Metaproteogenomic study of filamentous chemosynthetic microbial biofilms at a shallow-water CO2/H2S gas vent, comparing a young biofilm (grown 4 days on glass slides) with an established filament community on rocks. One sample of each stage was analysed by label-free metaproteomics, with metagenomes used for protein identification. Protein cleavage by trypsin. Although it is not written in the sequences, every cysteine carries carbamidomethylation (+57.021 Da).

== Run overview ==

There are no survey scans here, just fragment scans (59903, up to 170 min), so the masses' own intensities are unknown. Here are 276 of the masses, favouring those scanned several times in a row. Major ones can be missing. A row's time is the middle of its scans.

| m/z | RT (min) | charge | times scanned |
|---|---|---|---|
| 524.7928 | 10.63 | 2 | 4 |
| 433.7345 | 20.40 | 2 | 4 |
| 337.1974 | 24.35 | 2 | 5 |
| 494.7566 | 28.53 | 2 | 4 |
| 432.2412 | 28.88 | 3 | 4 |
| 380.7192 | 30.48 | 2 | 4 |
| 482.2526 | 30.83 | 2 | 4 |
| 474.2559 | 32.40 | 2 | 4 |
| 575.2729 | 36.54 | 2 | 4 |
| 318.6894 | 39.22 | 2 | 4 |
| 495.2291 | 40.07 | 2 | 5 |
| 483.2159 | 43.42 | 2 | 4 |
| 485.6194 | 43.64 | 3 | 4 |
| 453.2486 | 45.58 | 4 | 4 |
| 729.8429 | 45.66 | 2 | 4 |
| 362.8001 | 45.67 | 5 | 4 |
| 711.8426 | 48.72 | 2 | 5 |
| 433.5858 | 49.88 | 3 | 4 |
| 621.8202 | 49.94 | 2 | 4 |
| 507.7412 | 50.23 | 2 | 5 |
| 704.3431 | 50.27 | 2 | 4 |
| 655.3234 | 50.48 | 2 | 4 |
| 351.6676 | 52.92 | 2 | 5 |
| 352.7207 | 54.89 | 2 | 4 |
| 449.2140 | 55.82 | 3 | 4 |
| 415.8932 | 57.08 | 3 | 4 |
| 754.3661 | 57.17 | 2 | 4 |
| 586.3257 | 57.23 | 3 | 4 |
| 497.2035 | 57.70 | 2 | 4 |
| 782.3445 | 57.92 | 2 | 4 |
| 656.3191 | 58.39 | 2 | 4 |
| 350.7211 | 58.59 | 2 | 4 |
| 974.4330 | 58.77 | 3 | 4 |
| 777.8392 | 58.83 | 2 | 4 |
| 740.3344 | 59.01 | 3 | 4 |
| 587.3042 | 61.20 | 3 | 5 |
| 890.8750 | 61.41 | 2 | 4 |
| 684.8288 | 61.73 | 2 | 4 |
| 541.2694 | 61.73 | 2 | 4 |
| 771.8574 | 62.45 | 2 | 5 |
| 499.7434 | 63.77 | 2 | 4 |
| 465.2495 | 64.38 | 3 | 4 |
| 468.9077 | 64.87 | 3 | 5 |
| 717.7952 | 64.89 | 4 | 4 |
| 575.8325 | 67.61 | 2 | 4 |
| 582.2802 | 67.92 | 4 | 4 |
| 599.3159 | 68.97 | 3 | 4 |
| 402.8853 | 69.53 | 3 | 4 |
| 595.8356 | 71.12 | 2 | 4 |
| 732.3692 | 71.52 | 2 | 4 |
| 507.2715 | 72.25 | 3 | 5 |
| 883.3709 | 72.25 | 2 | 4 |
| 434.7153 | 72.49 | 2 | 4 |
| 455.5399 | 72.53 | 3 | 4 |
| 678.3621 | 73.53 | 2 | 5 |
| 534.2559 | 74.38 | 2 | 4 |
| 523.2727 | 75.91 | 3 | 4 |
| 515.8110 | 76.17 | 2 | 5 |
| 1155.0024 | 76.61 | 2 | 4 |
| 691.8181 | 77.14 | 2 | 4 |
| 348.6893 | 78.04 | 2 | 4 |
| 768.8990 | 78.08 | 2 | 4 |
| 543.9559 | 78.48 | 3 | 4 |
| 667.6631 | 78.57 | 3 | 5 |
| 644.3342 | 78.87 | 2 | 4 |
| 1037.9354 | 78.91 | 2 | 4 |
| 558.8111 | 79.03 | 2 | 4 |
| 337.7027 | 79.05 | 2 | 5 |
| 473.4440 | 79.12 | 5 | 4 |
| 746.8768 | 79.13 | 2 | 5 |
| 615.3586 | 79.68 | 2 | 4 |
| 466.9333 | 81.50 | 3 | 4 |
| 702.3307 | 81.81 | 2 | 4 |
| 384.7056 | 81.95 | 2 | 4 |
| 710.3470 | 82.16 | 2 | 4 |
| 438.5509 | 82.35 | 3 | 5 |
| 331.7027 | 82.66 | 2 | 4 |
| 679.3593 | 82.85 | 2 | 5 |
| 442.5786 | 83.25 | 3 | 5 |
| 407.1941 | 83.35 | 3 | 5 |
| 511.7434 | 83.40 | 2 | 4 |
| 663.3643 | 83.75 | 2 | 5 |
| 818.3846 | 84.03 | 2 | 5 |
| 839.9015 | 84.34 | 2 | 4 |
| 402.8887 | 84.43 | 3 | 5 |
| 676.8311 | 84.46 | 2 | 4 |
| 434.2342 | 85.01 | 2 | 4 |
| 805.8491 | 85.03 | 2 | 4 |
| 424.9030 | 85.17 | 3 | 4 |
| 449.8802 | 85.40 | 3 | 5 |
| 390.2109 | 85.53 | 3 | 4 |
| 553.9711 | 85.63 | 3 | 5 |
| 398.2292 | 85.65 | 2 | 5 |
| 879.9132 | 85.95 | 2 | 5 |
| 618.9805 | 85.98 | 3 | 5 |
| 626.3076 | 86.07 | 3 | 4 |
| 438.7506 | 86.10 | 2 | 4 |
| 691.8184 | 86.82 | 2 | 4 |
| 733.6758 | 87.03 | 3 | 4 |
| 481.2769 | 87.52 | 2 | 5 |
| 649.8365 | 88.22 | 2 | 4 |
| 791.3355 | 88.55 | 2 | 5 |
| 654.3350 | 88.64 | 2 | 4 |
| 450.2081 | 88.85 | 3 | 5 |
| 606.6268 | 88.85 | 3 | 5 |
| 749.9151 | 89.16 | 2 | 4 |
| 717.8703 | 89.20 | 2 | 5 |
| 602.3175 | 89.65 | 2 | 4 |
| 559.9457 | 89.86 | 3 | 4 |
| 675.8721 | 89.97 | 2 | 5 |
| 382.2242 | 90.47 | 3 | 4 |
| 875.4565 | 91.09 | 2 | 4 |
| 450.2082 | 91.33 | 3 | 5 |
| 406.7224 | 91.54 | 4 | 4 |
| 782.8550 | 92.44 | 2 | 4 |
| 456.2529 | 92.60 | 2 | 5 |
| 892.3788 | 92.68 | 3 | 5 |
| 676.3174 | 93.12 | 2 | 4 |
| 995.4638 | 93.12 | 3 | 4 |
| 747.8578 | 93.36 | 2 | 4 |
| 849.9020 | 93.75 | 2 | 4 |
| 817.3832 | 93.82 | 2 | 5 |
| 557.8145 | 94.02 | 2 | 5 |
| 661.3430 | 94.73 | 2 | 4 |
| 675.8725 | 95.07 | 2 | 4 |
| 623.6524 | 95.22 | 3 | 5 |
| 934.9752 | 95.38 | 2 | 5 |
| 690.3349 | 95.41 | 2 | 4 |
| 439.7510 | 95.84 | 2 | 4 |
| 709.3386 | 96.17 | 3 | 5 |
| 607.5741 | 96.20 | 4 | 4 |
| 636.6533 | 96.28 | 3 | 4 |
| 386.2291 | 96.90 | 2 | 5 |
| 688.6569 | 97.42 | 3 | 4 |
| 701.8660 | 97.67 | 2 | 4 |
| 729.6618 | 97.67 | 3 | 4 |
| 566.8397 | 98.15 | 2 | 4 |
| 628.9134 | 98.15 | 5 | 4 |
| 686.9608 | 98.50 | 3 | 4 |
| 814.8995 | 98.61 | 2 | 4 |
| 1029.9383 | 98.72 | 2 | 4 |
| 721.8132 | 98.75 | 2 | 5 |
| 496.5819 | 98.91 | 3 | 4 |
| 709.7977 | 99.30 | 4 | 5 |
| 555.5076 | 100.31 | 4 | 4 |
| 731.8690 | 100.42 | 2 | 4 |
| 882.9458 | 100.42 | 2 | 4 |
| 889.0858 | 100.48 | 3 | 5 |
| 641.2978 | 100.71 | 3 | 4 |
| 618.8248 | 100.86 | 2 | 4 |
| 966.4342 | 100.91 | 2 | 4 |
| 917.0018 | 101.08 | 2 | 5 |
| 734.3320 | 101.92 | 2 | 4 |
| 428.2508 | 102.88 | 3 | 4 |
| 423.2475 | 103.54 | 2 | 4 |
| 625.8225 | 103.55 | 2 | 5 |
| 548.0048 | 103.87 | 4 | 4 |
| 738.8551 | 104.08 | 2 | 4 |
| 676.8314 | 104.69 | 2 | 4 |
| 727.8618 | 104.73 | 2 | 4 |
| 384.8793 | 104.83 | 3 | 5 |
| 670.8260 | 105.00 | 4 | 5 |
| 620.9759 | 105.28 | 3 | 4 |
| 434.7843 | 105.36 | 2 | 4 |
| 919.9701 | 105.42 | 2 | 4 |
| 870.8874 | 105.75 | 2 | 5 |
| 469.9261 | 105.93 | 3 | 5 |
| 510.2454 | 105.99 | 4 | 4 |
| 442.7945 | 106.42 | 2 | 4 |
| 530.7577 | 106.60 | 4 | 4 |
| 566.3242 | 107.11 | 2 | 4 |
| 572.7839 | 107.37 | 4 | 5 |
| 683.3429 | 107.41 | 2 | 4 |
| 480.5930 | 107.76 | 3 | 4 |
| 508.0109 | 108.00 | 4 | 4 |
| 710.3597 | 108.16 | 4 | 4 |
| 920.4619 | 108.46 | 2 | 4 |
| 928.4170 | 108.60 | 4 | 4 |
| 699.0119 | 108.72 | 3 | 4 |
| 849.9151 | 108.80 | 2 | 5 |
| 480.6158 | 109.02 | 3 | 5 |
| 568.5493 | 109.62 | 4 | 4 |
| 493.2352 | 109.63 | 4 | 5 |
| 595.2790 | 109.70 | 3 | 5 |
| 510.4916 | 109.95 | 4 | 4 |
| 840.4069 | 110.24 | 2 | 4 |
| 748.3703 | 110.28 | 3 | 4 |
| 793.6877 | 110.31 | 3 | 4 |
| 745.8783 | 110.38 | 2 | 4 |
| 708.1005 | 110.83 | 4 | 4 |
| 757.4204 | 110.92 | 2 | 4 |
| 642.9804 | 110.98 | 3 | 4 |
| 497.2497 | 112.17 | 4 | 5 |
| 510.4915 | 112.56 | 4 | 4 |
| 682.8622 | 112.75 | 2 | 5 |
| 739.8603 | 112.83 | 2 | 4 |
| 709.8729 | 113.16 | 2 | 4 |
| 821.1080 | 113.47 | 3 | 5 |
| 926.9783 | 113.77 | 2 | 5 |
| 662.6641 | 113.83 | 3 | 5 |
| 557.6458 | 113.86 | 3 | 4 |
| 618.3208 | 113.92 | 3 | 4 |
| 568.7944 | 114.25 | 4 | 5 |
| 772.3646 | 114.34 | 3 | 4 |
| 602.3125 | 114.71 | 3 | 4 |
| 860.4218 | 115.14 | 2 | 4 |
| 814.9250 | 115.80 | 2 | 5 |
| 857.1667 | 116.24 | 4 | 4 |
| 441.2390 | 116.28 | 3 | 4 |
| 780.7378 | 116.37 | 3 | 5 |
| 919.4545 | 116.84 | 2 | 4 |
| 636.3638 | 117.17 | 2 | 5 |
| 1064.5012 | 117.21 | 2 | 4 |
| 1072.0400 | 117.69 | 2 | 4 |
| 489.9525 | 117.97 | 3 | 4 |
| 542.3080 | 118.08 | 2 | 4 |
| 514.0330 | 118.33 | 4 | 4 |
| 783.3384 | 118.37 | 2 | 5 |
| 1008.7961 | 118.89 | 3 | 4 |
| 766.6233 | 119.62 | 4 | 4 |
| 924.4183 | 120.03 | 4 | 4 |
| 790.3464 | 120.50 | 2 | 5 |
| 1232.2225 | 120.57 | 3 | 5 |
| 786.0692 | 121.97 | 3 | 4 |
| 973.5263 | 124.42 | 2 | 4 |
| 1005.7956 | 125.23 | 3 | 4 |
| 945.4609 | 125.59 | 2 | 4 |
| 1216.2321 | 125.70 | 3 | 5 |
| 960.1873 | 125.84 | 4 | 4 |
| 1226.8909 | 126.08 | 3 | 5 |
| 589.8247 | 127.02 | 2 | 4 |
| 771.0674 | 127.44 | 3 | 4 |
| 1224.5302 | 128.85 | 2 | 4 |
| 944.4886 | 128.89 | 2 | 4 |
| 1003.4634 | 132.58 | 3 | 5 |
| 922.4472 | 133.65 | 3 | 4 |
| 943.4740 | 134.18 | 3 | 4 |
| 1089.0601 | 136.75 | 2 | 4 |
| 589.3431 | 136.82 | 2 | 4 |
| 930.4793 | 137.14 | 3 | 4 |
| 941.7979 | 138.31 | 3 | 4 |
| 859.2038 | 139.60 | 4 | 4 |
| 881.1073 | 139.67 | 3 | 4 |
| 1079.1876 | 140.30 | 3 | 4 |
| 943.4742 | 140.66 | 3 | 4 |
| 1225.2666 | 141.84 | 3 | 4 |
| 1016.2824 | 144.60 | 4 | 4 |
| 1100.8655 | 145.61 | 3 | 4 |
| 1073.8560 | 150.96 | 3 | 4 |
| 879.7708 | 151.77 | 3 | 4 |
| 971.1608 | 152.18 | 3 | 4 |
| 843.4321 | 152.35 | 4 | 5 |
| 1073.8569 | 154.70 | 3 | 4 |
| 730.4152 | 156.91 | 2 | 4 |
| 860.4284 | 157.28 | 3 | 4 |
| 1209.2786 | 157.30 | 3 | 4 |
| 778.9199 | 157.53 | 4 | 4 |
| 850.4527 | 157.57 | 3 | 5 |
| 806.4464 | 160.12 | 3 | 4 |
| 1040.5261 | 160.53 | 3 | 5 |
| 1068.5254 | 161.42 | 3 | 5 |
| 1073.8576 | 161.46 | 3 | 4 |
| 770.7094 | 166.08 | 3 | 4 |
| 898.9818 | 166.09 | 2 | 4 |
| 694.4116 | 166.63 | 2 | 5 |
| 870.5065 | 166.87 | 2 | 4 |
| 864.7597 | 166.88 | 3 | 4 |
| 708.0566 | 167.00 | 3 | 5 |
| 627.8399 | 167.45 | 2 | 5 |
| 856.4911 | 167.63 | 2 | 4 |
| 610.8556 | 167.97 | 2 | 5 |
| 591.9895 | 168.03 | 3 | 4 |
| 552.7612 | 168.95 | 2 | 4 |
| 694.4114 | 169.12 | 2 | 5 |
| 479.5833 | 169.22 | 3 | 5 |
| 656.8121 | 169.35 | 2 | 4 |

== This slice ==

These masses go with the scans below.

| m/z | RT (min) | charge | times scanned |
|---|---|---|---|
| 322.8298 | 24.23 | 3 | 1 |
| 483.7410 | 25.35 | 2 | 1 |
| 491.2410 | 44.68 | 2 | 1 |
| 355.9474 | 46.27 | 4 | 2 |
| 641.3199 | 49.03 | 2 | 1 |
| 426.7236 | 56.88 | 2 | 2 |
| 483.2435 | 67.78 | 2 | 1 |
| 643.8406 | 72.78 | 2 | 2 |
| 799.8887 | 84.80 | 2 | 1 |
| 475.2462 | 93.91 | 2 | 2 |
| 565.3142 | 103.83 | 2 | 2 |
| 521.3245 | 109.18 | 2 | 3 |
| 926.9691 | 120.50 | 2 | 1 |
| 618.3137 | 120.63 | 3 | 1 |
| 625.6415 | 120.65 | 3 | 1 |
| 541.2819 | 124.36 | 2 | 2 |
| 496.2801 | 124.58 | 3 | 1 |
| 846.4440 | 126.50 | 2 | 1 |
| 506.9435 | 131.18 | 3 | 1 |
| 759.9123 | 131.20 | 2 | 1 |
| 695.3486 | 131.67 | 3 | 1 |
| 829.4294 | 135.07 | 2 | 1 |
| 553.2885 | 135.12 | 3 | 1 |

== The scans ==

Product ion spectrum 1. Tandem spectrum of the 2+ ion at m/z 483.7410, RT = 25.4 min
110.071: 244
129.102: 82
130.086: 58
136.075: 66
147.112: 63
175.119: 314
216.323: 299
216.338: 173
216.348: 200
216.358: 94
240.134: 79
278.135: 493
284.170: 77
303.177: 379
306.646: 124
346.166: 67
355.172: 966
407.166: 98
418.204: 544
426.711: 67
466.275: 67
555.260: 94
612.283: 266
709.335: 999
Rank 1: GSIPGHN[Deamidated]GAR, 0.99
Fragment ions: 175.119 = y1+ | 303.177 = y3+ | 418.204 = y4+ | 555.260 = y5+ | 278.135 = y5++ | 612.283 = y6+ | 306.646 = y6++ | 709.335 = y7+ | 355.172 = y7++ | 240.134 = b3-H2O+ | 407.166 = internal PGHN[Deamidated] | 110.071 = H immonium

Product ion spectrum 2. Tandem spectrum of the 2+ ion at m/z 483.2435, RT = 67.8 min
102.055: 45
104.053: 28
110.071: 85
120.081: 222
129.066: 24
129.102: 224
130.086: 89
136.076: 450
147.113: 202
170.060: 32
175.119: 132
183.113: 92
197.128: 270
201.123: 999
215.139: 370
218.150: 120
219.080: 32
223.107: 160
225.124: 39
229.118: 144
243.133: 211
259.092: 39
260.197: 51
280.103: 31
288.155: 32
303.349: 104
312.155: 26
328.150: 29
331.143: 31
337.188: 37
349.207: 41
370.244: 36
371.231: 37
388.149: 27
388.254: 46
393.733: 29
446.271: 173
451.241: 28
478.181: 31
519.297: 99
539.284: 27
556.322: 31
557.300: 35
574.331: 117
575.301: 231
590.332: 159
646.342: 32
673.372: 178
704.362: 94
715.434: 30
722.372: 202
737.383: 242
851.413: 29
Rank 1: DIM[Oxidation]AMQLK, 0.99
Fragment ions: 147.113 = y1+ | 260.197 = y2+ | 388.254 = y3+ | 519.297 = y4+ | 590.332 = y5+ | 229.118 = b2+ | 129.102 = y1-H2O+ | 130.086 = y1-NH3+ | 370.244 = y3-H2O+ | 371.231 = y3-NH3+ | 673.372 = y6-CH4SO+ | 312.155 = b3-CH4SO+ | 201.123 = a2+ | 451.241 = p-CH4SO++ | 331.143 = internal AMQ | 478.181 = internal M[Oxidation]AMQ | 104.053 = M immonium

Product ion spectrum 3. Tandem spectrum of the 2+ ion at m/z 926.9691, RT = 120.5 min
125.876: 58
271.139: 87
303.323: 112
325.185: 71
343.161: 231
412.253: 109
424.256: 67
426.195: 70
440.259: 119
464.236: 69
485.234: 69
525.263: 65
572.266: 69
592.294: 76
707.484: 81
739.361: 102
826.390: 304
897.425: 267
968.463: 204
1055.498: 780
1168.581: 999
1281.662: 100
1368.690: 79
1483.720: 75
Rank 1: AAVGADSIISAASFQDTTK, 0.99
Fragment ions: 464.236 = y4+ | 592.294 = y5+ | 739.361 = y6+ | 826.390 = y7+ | 897.425 = y8+ | 968.463 = y9+ | 1055.498 = y10+ | 1168.581 = y11+ | 1281.662 = y12+ | 1368.690 = y13+ | 1483.720 = y14+ | 485.234 = b6+ | 572.266 = b7+ | 343.161 = internal VGAD

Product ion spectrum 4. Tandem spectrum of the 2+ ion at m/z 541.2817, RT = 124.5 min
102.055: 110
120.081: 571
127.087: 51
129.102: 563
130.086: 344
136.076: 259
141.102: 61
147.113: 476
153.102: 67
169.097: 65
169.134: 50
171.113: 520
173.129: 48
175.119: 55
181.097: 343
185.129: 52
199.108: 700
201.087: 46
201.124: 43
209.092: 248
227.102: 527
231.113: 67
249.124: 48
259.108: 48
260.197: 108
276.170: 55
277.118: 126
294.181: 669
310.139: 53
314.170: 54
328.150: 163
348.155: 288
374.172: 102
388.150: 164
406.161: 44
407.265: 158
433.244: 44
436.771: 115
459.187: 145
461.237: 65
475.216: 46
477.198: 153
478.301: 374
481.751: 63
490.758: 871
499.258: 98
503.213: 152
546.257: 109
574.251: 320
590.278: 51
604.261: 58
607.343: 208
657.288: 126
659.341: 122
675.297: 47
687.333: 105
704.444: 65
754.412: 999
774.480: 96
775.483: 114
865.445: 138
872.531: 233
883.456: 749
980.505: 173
Rank 1: TPEFEAIFK, 0.99
Fragment ions: 147.113 = y1+ | 294.181 = y2+ | 407.265 = y3+ | 478.301 = y4+ | 607.343 = y5+ | 754.412 = y6+ | 883.456 = y7+ | 980.505 = y8+ | 490.758 = y8++ | 199.108 = b2+ | 328.150 = b3+ | 475.216 = b4+ | 604.261 = b5+ | 675.297 = b6+ | 129.102 = y1-H2O+ | 130.086 = y1-NH3+ | 276.170 = y2-H2O+ | 865.445 = y7-H2O+ | 481.751 = y8-H2O++ | 181.097 = b2-H2O+ | 310.139 = b3-H2O+ | 657.288 = b6-H2O+ | 171.113 = a2+ | 185.129 = internal AI | 201.087 = internal EA | 209.092 = internal PE-H2O | 227.102 = internal PE | 249.124 = internal EF-CO | 259.108 = internal EF-H2O | 277.118 = internal EF | 314.170 = internal EAI | 348.155 = internal FEA | 374.172 = internal PEF | 388.150 = internal EFE-H2O | 406.161 = internal EFE | 461.237 = internal FEAI | 477.198 = internal EFEA | 503.213 = internal PEFE | 574.251 = internal PEFEA | 687.333 = internal PEFEAI | 102.055 = E immonium | 120.081 = F immonium

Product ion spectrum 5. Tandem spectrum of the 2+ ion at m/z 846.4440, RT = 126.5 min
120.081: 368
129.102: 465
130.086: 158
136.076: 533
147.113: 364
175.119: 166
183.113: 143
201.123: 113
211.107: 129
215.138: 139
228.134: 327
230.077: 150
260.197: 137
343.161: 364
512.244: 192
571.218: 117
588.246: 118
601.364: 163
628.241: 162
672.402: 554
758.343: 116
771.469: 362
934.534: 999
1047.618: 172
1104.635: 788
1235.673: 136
Rank 1: LNDNMGIYVANQVIK, 0.99
Fragment ions: 147.113 = y1+ | 260.197 = y2+ | 601.364 = y5+ | 672.402 = y6+ | 771.469 = y7+ | 934.534 = y8+ | 1047.618 = y9+ | 1104.635 = y10+ | 1235.673 = y11+ | 228.134 = b2+ | 343.161 = b3+ | 588.246 = b5+ | 758.343 = b7+ | 129.102 = y1-H2O+ | 130.086 = y1-NH3+ | 211.107 = b2-NH3+ | 571.218 = b5-NH3+ | 628.241 = b6-NH3+ | 230.077 = internal ND | 136.076 = Y immonium

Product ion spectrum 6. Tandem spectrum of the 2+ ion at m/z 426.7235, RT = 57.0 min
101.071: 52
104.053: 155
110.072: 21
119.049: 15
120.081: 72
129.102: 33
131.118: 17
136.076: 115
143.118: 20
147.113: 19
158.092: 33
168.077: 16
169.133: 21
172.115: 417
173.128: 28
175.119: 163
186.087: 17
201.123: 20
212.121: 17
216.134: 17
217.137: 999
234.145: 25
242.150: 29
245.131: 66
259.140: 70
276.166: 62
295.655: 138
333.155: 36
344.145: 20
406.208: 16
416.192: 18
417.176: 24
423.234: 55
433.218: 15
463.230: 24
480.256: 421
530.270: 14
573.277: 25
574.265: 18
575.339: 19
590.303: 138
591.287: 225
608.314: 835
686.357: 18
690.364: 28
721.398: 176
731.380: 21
Rank 1: MIQGFTR, 0.99
Fragment ions: 175.119 = y1+ | 276.166 = y2+ | 423.234 = y3+ | 480.256 = y4+ | 608.314 = y5+ | 721.398 = y6+ | 245.131 = b2+ | 158.092 = y1-NH3+ | 259.140 = y2-NH3+ | 406.208 = y3-NH3+ | 463.230 = y4-NH3+ | 590.303 = y5-H2O+ | 591.287 = y5-NH3+ | 295.655 = y5-H2O++ | 217.137 = a2+ | 186.087 = internal QG | 242.150 = internal IQ | 333.155 = internal QGF | 101.071 = Q immonium | 104.053 = M immonium | 120.081 = F immonium

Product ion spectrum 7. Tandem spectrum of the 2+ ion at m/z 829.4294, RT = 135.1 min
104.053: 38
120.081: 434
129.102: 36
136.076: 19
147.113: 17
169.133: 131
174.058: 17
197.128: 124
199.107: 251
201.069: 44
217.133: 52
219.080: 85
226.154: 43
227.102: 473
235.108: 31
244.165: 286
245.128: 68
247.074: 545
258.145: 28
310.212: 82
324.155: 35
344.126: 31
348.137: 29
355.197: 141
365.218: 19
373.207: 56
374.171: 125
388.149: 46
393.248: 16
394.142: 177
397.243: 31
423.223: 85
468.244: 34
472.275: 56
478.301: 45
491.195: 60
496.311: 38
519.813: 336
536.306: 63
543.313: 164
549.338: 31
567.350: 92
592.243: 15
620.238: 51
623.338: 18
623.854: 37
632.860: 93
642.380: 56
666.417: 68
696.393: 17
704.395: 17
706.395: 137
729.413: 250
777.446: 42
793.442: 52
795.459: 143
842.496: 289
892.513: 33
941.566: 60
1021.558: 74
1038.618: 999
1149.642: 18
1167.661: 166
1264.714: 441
Rank 1: MEFPDPVISVAVEPK, 0.99
Fragment ions: 147.113 = y1+ | 244.165 = y2+ | 373.207 = y3+ | 472.275 = y4+ | 543.313 = y5+ | 642.380 = y6+ | 729.413 = y7+ | 842.496 = y8+ | 941.566 = y9+ | 1038.618 = y10+ | 519.813 = y10++ | 620.238 = b5+ | 129.102 = y1-H2O+ | 226.154 = y2-H2O+ | 355.197 = y3-H2O+ | 592.243 = a5+ | 169.133 = internal PV-CO | 197.128 = internal PV | 199.107 = internal EP-CO | 217.133 = internal FP-CO | 227.102 = internal EP | 245.128 = internal FP | 258.145 = internal SVA | 310.212 = internal PVI | 374.171 = internal EFP | 397.243 = internal PVIS | 496.311 = internal PVISV | 567.350 = internal PVISVA | 104.053 = M immonium | 120.081 = F immonium

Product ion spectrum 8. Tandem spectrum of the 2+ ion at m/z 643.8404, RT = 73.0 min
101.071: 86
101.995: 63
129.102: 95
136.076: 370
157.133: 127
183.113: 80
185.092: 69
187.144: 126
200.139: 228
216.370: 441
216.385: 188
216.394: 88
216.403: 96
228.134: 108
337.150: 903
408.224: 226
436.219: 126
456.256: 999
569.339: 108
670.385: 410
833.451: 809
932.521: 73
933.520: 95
Rank 1: EPQVYTLPPSR, 0.98
Fragment ions: 456.256 = y4+ | 569.339 = y5+ | 670.385 = y6+ | 833.451 = y7+ | 932.521 = y8+ | 408.224 = y7-H2O++ | 337.150 = b3-H2O+ | 436.219 = b4-H2O+ | 185.092 = internal PS | 200.139 = internal QV-CO | 228.134 = internal QV | 101.071 = Q immonium | 136.076 = Y immonium

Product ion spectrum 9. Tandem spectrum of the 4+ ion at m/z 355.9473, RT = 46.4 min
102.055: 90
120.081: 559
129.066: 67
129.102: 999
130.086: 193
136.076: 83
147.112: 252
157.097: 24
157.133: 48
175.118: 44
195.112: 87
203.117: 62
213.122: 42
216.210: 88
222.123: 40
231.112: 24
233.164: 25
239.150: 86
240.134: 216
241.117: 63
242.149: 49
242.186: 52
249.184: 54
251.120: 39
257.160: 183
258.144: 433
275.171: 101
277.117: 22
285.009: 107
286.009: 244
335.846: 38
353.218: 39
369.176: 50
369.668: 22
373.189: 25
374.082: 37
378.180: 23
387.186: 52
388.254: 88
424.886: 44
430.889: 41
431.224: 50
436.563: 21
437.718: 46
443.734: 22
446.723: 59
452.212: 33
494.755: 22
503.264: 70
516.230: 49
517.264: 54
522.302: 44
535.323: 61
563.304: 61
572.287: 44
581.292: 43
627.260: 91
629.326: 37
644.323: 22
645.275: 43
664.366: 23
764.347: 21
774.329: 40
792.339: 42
Rank 1: LKEEEKEFLQK, 0.99
Fragment ions: 147.112 = y1+ | 275.171 = y2+ | 388.254 = y3+ | 535.323 = y4+ | 664.366 = y5+ | 436.563 = y10+++ | 242.186 = b2+ | 443.734 = b7++ | 517.264 = b8++ | 129.102 = y1-H2O+ | 130.086 = y1-NH3+ | 257.160 = y2-H2O+ | 258.144 = y2-NH3+ | 581.292 = y9-H2O++ | 353.218 = b3-H2O+ | 369.176 = internal KEE-H2O | 387.186 = internal KEE | 516.230 = internal KEEE | 102.055 = E immonium | 120.081 = F immonium

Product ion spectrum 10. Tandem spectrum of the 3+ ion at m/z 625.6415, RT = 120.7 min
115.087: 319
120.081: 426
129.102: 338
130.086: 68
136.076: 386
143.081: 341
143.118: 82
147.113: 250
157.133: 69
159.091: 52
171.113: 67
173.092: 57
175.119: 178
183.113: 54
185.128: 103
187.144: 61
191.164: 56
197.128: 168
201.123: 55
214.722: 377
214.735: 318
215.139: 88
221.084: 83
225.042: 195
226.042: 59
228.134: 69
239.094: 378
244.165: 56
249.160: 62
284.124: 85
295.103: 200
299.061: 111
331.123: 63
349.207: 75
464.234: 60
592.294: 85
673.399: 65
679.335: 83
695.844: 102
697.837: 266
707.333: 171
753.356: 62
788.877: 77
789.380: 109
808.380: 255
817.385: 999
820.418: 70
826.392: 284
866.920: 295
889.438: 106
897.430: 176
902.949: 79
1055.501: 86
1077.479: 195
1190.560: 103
Relative to scan 3, this peptide measures about 21.98 Da heavier. Shared peaks include scan 3's y4+, y5+, y7+, y8+ and y10+.
Rank 1: AAVGADSIISAASFQDTTK with a sodium ion in place of a proton (+21.982 Da) (unlocalised), 0.90
Fragment ions: 147.113 = y1+ | 349.207 = y3+ | 464.234 = y4+ | 592.294 = y5+ | 826.392 = y7+ | 897.430 = y8+ | 1055.501 = y10+ | 753.356 = y14++ | 788.877 = y15++ | 817.385 = y16++ | 866.920 = y17++ | 143.081 = b2+ | 707.333 = b8+ | 820.418 = b9+ | 129.102 = y1-H2O+ | 130.086 = y1-NH3+ | 808.380 = y7-H2O+ | 889.438 = b10-H2O+ | 115.087 = a2+ | 679.335 = a8+ | 143.118 = internal AV-CO | 171.113 = internal AV | 183.113 = internal SI-H2O | 201.123 = internal SI | 228.134 = internal AVG | 120.081 = F immonium | 789.380 = y15++ isotope

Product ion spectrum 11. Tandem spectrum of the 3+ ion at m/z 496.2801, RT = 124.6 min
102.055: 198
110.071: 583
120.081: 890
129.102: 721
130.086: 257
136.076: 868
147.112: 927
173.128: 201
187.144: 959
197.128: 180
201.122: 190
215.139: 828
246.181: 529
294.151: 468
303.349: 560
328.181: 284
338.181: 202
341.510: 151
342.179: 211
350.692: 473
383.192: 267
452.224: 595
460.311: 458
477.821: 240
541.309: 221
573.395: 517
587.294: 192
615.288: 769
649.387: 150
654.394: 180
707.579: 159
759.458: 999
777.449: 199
Rank 1: SIHNYLGELTLVK, 0.99
Fragment ions: 147.112 = y1+ | 246.181 = y2+ | 460.311 = y4+ | 573.395 = y5+ | 759.458 = y7+ | 201.122 = b2+ | 338.181 = b3+ | 452.224 = b4+ | 615.288 = b5+ | 129.102 = y1-H2O+ | 130.086 = y1-NH3+ | 173.128 = a2+ | 587.294 = a5+ | 187.144 = internal LT-CO | 197.128 = internal LT-H2O | 215.139 = internal LT | 102.055 = E immonium | 110.071 = H immonium | 136.076 = Y immonium

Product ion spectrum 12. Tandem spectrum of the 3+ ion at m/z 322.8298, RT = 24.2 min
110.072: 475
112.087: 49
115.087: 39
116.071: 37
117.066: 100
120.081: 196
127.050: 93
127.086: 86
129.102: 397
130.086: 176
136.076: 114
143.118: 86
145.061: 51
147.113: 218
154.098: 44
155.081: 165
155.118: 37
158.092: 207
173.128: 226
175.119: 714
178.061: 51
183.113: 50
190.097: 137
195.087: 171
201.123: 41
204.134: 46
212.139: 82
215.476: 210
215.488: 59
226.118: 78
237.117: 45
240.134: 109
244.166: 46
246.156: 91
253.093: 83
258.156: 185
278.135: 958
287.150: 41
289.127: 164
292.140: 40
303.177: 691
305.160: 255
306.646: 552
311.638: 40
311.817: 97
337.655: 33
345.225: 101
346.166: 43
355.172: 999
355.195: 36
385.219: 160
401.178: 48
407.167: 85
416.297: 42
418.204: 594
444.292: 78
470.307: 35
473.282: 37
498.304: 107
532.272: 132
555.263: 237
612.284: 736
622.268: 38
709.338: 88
Same neutral mass as scan 1, at another charge. The peaks in common include scan 1's y3+, y4+, y5+, y5++, y6+, y6++, y7+ and y7++.
Rank 1: GSIPGHN[Deamidated]GAR, 0.99
Fragment ions: 175.119 = y1+ | 246.156 = y2+ | 303.177 = y3+ | 418.204 = y4+ | 555.263 = y5+ | 278.135 = y5++ | 612.284 = y6+ | 306.646 = y6++ | 709.338 = y7+ | 355.172 = y7++ | 237.117 = y7+++ | 145.061 = b2+ | 355.195 = b4+ | 158.092 = y1-NH3+ | 401.178 = y4-NH3+ | 127.050 = b2-H2O+ | 240.134 = b3-H2O+ | 117.066 = a2+ | 127.086 = internal PG-CO | 155.081 = internal PG | 173.128 = internal SI-CO | 183.113 = internal SI-H2O | 195.087 = internal GH | 201.123 = internal SI | 253.093 = internal HN[Deamidated] | 292.140 = internal PGH | 407.167 = internal PGHN[Deamidated] | 110.072 = H immonium | 112.087 = R-NH3 immonium

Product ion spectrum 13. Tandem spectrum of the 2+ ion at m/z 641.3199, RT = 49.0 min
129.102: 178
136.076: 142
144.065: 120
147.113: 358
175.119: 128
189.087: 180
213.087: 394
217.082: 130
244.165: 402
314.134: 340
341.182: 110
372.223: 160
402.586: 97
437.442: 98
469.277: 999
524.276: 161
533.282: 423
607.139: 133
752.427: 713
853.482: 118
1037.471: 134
Rank 1: DTPDTPSVPPQK, 0.99
Fragment ions: 147.113 = y1+ | 372.223 = y3+ | 469.277 = y4+ | 752.427 = y7+ | 853.482 = y8+ | 533.282 = y10++ | 217.082 = b2+ | 314.134 = b3+ | 129.102 = y1-H2O+ | 524.276 = y10-H2O++ | 189.087 = a2+ | 213.087 = internal PD

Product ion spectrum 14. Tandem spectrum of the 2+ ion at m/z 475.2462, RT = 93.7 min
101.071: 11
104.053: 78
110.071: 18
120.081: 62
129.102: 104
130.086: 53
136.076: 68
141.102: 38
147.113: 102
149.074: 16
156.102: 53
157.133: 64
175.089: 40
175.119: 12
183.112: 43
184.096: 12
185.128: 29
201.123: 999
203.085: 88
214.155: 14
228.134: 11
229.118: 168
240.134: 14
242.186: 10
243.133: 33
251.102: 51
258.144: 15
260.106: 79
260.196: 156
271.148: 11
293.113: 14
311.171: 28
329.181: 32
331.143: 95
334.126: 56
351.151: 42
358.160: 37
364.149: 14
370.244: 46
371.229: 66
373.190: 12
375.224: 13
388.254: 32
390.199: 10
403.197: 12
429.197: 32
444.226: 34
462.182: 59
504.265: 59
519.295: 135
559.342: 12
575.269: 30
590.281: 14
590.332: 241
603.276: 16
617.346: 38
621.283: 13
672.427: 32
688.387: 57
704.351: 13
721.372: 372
Relative to scan 2, the neutral mass is about 15.99 Da lighter. Recurring here: scan 2's b2+, y1+, y2+, y3+, y4+ and y5+.
Rank 1: DIMAMQLK, 0.99
Fragment ions: 147.113 = y1+ | 260.196 = y2+ | 388.254 = y3+ | 519.295 = y4+ | 590.332 = y5+ | 721.372 = y6+ | 229.118 = b2+ | 129.102 = y1-H2O+ | 130.086 = y1-NH3+ | 242.186 = y2-H2O+ | 370.244 = y3-H2O+ | 371.229 = y3-NH3+ | 704.351 = y6-NH3+ | 201.123 = a2+ | 175.089 = internal MA-CO | 203.085 = internal MA | 260.106 = internal MQ | 331.143 = internal AMQ | 334.126 = internal MAM | 373.190 = internal MQL | 444.226 = internal AMQL | 462.182 = internal MAMQ | 101.071 = Q immonium | 104.053 = M immonium

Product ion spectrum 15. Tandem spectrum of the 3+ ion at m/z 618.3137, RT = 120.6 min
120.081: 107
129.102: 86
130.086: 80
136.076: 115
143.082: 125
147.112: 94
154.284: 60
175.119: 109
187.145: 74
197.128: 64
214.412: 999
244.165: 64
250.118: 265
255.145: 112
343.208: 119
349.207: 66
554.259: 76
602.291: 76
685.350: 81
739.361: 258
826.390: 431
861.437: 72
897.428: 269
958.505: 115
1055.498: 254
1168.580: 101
The same neutral mass as scan 3, in a different charge state and at about the same time. Recurring here: scan 3's y6+, y7+, y8+, y10+ and y11+.
Rank 1: AAVGADSIISAASFQDTTK, 0.90
Fragment ions: 147.112 = y1+ | 349.207 = y3+ | 739.361 = y6+ | 826.390 = y7+ | 897.428 = y8+ | 1055.498 = y10+ | 1168.580 = y11+ | 143.082 = b2+ | 685.350 = b8+ | 129.102 = y1-H2O+ | 130.086 = y1-NH3+ | 554.259 = b7-H2O+ | 120.081 = F immonium

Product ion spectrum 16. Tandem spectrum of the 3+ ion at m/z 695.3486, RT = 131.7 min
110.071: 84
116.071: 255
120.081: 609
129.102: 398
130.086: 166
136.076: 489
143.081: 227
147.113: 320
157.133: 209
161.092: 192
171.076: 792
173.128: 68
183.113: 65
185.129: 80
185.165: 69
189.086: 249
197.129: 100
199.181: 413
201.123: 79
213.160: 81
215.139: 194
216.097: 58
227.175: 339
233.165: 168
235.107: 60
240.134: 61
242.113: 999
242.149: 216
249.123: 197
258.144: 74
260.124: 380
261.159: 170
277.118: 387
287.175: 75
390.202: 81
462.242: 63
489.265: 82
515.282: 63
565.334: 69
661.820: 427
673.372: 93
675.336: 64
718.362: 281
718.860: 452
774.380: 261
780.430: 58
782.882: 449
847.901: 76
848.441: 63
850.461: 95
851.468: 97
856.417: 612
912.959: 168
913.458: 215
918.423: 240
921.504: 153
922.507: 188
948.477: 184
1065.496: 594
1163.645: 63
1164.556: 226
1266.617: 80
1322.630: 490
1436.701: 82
Rank 1: STALFEVGTIFNENREEK, 0.99
Fragment ions: 147.113 = y1+ | 675.336 = y5+ | 918.423 = y7+ | 1065.496 = y8+ | 718.362 = y12++ | 782.882 = y13++ | 856.417 = y14++ | 912.959 = y15++ | 948.477 = y16++ | 189.086 = b2+ | 260.124 = b3+ | 129.102 = y1-H2O+ | 130.086 = y1-NH3+ | 258.144 = y2-H2O+ | 847.901 = y14-NH3++ | 171.076 = b2-H2O+ | 242.113 = b3-H2O+ | 161.092 = a2+ | 157.133 = internal AL-CO | 185.129 = internal AL | 197.129 = internal TI-H2O | 215.139 = internal TI | 233.165 = internal LF-CO | 249.123 = internal FE-CO | 261.159 = internal LF | 277.118 = internal FE | 390.202 = internal LFE | 120.081 = F immonium | 718.860 = y12++ isotope | 913.458 = y15++ isotope

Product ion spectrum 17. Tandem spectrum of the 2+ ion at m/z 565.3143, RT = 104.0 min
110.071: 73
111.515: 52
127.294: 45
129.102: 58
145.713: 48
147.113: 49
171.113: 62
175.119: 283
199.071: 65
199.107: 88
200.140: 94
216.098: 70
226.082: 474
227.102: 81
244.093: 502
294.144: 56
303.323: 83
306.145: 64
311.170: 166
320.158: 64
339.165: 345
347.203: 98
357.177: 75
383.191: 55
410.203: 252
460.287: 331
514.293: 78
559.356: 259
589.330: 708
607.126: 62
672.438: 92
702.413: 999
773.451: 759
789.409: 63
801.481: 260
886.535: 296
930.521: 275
Rank 1: ENLALELTAR, 0.99
Fragment ions: 175.119 = y1+ | 347.203 = y3+ | 460.287 = y4+ | 589.330 = y5+ | 702.413 = y6+ | 773.451 = y7+ | 886.535 = y8+ | 244.093 = b2+ | 357.177 = b3+ | 226.082 = b2-H2O+ | 339.165 = b3-H2O+ | 410.203 = b4-H2O+ | 216.098 = a2+

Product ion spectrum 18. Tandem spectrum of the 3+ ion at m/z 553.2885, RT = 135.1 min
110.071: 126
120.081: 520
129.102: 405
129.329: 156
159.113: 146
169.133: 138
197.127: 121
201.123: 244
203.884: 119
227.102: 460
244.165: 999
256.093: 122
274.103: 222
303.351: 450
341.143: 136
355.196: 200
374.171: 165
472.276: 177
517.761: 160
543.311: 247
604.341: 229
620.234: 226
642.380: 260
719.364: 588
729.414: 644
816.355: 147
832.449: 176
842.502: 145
Same neutral mass as scan 7, in a different charge state and at about the same time. Shared peaks include scan 7's b5+, y2+, y4+, y5+, y6+, y7+ and y8+.
Rank 1: MEFPDPVISVAVEPK, 0.99
Fragment ions: 244.165 = y2+ | 472.276 = y4+ | 543.311 = y5+ | 642.380 = y6+ | 729.414 = y7+ | 842.502 = y8+ | 620.234 = b5+ | 816.355 = b7+ | 129.102 = y1-H2O+ | 355.196 = y3-H2O+ | 169.133 = internal PV-CO | 197.127 = internal PV | 201.123 = internal IS | 227.102 = internal EP | 374.171 = internal EFP | 120.081 = F immonium

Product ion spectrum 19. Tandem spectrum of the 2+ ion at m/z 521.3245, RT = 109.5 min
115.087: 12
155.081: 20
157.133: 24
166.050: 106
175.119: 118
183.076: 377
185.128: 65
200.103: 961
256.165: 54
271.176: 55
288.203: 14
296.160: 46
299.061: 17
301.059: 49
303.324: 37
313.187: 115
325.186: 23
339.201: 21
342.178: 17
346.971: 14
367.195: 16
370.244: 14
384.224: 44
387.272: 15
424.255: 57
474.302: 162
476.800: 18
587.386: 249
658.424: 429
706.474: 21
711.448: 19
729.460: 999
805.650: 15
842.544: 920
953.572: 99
Rank 1: AQIALAAAKGK, 0.80
Fragment ions: 474.302 = y5+ | 658.424 = y7+ | 729.460 = y8+ | 842.544 = y9+ | 200.103 = b2+ | 313.187 = b3+ | 384.224 = b4+ | 953.572 = y10-NH3+ | 183.076 = b2-NH3+ | 296.160 = b3-NH3+ | 367.195 = b4-NH3+ | 157.133 = internal IA-CO | 185.128 = internal IA | 256.165 = internal ALA | 271.176 = internal AAK

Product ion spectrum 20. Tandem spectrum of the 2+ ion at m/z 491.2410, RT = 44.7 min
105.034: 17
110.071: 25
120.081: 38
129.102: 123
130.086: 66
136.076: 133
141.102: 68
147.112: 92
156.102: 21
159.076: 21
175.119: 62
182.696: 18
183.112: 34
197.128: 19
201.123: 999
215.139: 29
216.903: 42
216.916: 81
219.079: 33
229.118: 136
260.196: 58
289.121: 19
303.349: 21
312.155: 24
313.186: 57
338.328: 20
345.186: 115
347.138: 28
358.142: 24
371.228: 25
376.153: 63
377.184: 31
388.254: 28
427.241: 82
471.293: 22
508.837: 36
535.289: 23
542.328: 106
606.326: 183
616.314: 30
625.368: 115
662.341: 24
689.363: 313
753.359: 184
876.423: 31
Against scan 2, this peptide measures about 16.00 Da heavier. Shared peaks include scan 2's b2+, y1+, y2+ and y3+. Moved by the same mass: that scan's y4+ to 535.289, y5+ to 606.326.
Rank 1: DIM[Oxidation]AM[Oxidation]QLK, 0.99
Fragment ions: 147.112 = y1+ | 260.196 = y2+ | 388.254 = y3+ | 535.289 = y4+ | 606.326 = y5+ | 753.359 = y6+ | 377.184 = y6++ | 229.118 = b2+ | 376.153 = b3+ | 129.102 = y1-H2O+ | 130.086 = y1-NH3+ | 371.228 = y3-NH3+ | 471.293 = y4-CH4SO+ | 542.328 = y5-CH4SO+ | 689.363 = y6-CH4SO+ | 345.186 = y6-CH4SO++ | 312.155 = b3-CH4SO+ | 358.142 = b3-H2O+ | 201.123 = a2+ | 219.079 = internal M[Oxidation]A | 347.138 = internal AM[Oxidation]Q

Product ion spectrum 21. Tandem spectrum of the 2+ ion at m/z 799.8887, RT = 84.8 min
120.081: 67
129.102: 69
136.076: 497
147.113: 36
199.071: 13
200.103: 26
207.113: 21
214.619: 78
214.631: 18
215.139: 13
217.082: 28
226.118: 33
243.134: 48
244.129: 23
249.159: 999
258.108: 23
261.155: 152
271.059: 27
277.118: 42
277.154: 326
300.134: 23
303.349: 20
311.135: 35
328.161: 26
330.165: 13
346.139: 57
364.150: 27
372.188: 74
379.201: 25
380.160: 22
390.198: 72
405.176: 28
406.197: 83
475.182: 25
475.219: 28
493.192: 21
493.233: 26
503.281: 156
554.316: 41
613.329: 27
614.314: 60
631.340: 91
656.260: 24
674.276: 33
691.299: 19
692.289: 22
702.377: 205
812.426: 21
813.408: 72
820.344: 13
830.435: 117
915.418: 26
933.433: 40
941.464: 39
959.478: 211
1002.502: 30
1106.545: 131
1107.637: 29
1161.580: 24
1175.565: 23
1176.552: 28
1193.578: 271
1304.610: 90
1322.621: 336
Rank 1: YIESFEQAQLENK, 0.99
Fragment ions: 147.113 = y1+ | 261.155 = y2+ | 390.198 = y3+ | 503.281 = y4+ | 631.340 = y5+ | 702.377 = y6+ | 830.435 = y7+ | 959.478 = y8+ | 1106.545 = y9+ | 1193.578 = y10+ | 1322.621 = y11+ | 277.154 = b2+ | 406.197 = b3+ | 493.233 = b4+ | 129.102 = y1-H2O+ | 244.129 = y2-NH3+ | 372.188 = y3-H2O+ | 613.329 = y5-H2O+ | 614.314 = y5-NH3+ | 812.426 = y7-H2O+ | 813.408 = y7-NH3+ | 941.464 = y8-H2O+ | 1175.565 = y10-H2O+ | 1176.552 = y10-NH3+ | 1304.610 = y11-H2O+ | 475.219 = b4-H2O+ | 249.159 = a2+ | 199.071 = internal ES-H2O | 200.103 = internal QA | 215.139 = internal IE-CO | 217.082 = internal ES | 243.134 = internal IE | 258.108 = internal EQ | 277.118 = internal FE | 328.161 = internal QAQ | 330.165 = internal IES | 346.139 = internal ESF-H2O | 364.150 = internal ESF | 405.176 = internal FEQ | 493.192 = internal ESFE | 120.081 = F immonium | 136.076 = Y immonium

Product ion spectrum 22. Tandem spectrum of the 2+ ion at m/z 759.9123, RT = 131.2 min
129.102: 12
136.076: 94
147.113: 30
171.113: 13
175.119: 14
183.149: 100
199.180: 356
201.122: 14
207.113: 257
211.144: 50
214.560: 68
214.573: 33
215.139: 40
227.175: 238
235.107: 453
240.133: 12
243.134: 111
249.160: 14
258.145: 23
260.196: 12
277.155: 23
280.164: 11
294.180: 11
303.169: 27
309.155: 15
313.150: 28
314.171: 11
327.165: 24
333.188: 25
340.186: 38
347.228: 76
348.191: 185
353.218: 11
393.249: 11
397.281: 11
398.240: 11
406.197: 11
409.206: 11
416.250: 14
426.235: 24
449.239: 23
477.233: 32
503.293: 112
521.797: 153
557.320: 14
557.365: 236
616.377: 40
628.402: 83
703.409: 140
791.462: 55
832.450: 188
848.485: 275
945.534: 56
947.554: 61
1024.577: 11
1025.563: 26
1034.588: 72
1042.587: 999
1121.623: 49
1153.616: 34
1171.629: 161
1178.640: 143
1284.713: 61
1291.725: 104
Rank 1: AYLEPIESLGLSAR, 0.99
Fragment ions: 175.119 = y1+ | 333.188 = y3+ | 503.293 = y5+ | 616.377 = y6+ | 703.409 = y7+ | 832.450 = y8+ | 945.534 = y9+ | 1042.587 = y10+ | 521.797 = y10++ | 1171.629 = y11+ | 1284.713 = y12+ | 235.107 = b2+ | 348.191 = b3+ | 477.233 = b4+ | 1024.577 = y10-H2O+ | 1025.563 = y10-NH3+ | 1153.616 = y11-H2O+ | 207.113 = a2+ | 449.239 = a4+ | 171.113 = internal LG | 183.149 = internal PI-CO | 201.122 = internal SL | 211.144 = internal PI | 215.139 = internal LE-CO | 240.133 = internal SLG-H2O | 243.134 = internal LE | 249.160 = internal YL-CO | 258.145 = internal SLG | 277.155 = internal YL | 340.186 = internal LEP | 406.197 = internal YLE | 136.076 = Y immonium
Probable co-eluting peptide: LILGSSVGYAPISIK (2+, m/z 759.45): 147.113 = y1+ | 227.175 = b2+ | 260.196 = y2+ | 347.228 = y3+ | 397.281 = b4+ | 557.365 = y5+ | 628.402 = y6+ | 791.462 = y7+ | 848.485 = y8+ | 947.554 = y9+ | 1034.588 = y10+ | 1121.623 = y11+ | 1178.640 = y12+ | 1291.725 = y13+

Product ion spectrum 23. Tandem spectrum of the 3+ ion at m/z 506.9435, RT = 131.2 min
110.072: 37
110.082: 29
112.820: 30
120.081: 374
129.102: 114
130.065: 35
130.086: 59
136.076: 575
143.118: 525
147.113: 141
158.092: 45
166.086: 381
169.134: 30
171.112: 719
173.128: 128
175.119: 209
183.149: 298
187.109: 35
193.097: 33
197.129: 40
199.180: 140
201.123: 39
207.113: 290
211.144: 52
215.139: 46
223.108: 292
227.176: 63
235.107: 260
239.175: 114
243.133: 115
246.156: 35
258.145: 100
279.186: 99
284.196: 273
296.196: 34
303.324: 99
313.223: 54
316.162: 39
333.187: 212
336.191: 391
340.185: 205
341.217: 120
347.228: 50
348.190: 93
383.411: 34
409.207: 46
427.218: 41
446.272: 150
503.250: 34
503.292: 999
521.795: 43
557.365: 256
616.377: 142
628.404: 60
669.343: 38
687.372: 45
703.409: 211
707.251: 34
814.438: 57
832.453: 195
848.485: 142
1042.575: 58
The same neutral mass as scan 22, at another charge and at about the same time. The peaks in common include scan 22's b3+, y1+, y3+, y5+, y6+, y7+, y8+ and y10++.
Rank 1: AYLEPIESLGLSAR, 0.99
Fragment ions: 175.119 = y1+ | 246.156 = y2+ | 333.187 = y3+ | 446.272 = y4+ | 503.292 = y5+ | 616.377 = y6+ | 703.409 = y7+ | 832.453 = y8+ | 521.795 = y10++ | 235.107 = b2+ | 348.190 = b3+ | 687.372 = b6+ | 158.092 = y1-NH3+ | 316.162 = y3-NH3+ | 814.438 = y8-H2O+ | 207.113 = a2+ | 258.145 = internal SLG | 284.196 = internal LGL | 340.185 = internal LEP | 427.218 = internal PIES | 503.250 = internal YLEP | 136.076 = Y immonium

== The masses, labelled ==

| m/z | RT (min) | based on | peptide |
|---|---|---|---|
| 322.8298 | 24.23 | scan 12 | GSIPGHN[Deamidated]GAR |
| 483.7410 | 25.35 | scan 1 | GSIPGHN[Deamidated]GAR |
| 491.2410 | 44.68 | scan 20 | DIM[Oxidation]AM[Oxidation]QLK |
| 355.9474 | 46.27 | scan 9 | LKEEEKEFLQK |
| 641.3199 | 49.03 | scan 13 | DTPDTPSVPPQK |
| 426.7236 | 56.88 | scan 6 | MIQGFTR |
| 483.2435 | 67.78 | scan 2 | DIM[Oxidation]AMQLK |
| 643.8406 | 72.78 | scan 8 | EPQVYTLPPSR |
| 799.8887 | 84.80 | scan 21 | YIESFEQAQLENK |
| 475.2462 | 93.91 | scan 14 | DIMAMQLK |
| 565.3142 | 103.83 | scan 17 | ENLALELTAR |
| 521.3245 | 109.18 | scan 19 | AQIALAAAKGK (uncertain) |
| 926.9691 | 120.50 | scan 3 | AAVGADSIISAASFQDTTK |
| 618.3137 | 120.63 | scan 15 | AAVGADSIISAASFQDTTK |
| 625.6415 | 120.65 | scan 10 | AAVGADSIISAASFQDTTK plus a sodium ion in place of a proton (+21.982 Da), site not determined |
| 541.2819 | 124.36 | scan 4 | TPEFEAIFK |
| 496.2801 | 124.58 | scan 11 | SIHNYLGELTLVK |
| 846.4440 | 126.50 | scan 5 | LNDNMGIYVANQVIK |
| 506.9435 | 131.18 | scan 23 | AYLEPIESLGLSAR |
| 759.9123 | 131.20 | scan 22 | AYLEPIESLGLSAR |
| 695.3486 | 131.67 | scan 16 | STALFEVGTIFNENREEK |
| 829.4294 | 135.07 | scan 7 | MEFPDPVISVAVEPK |
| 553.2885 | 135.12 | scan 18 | MEFPDPVISVAVEPK |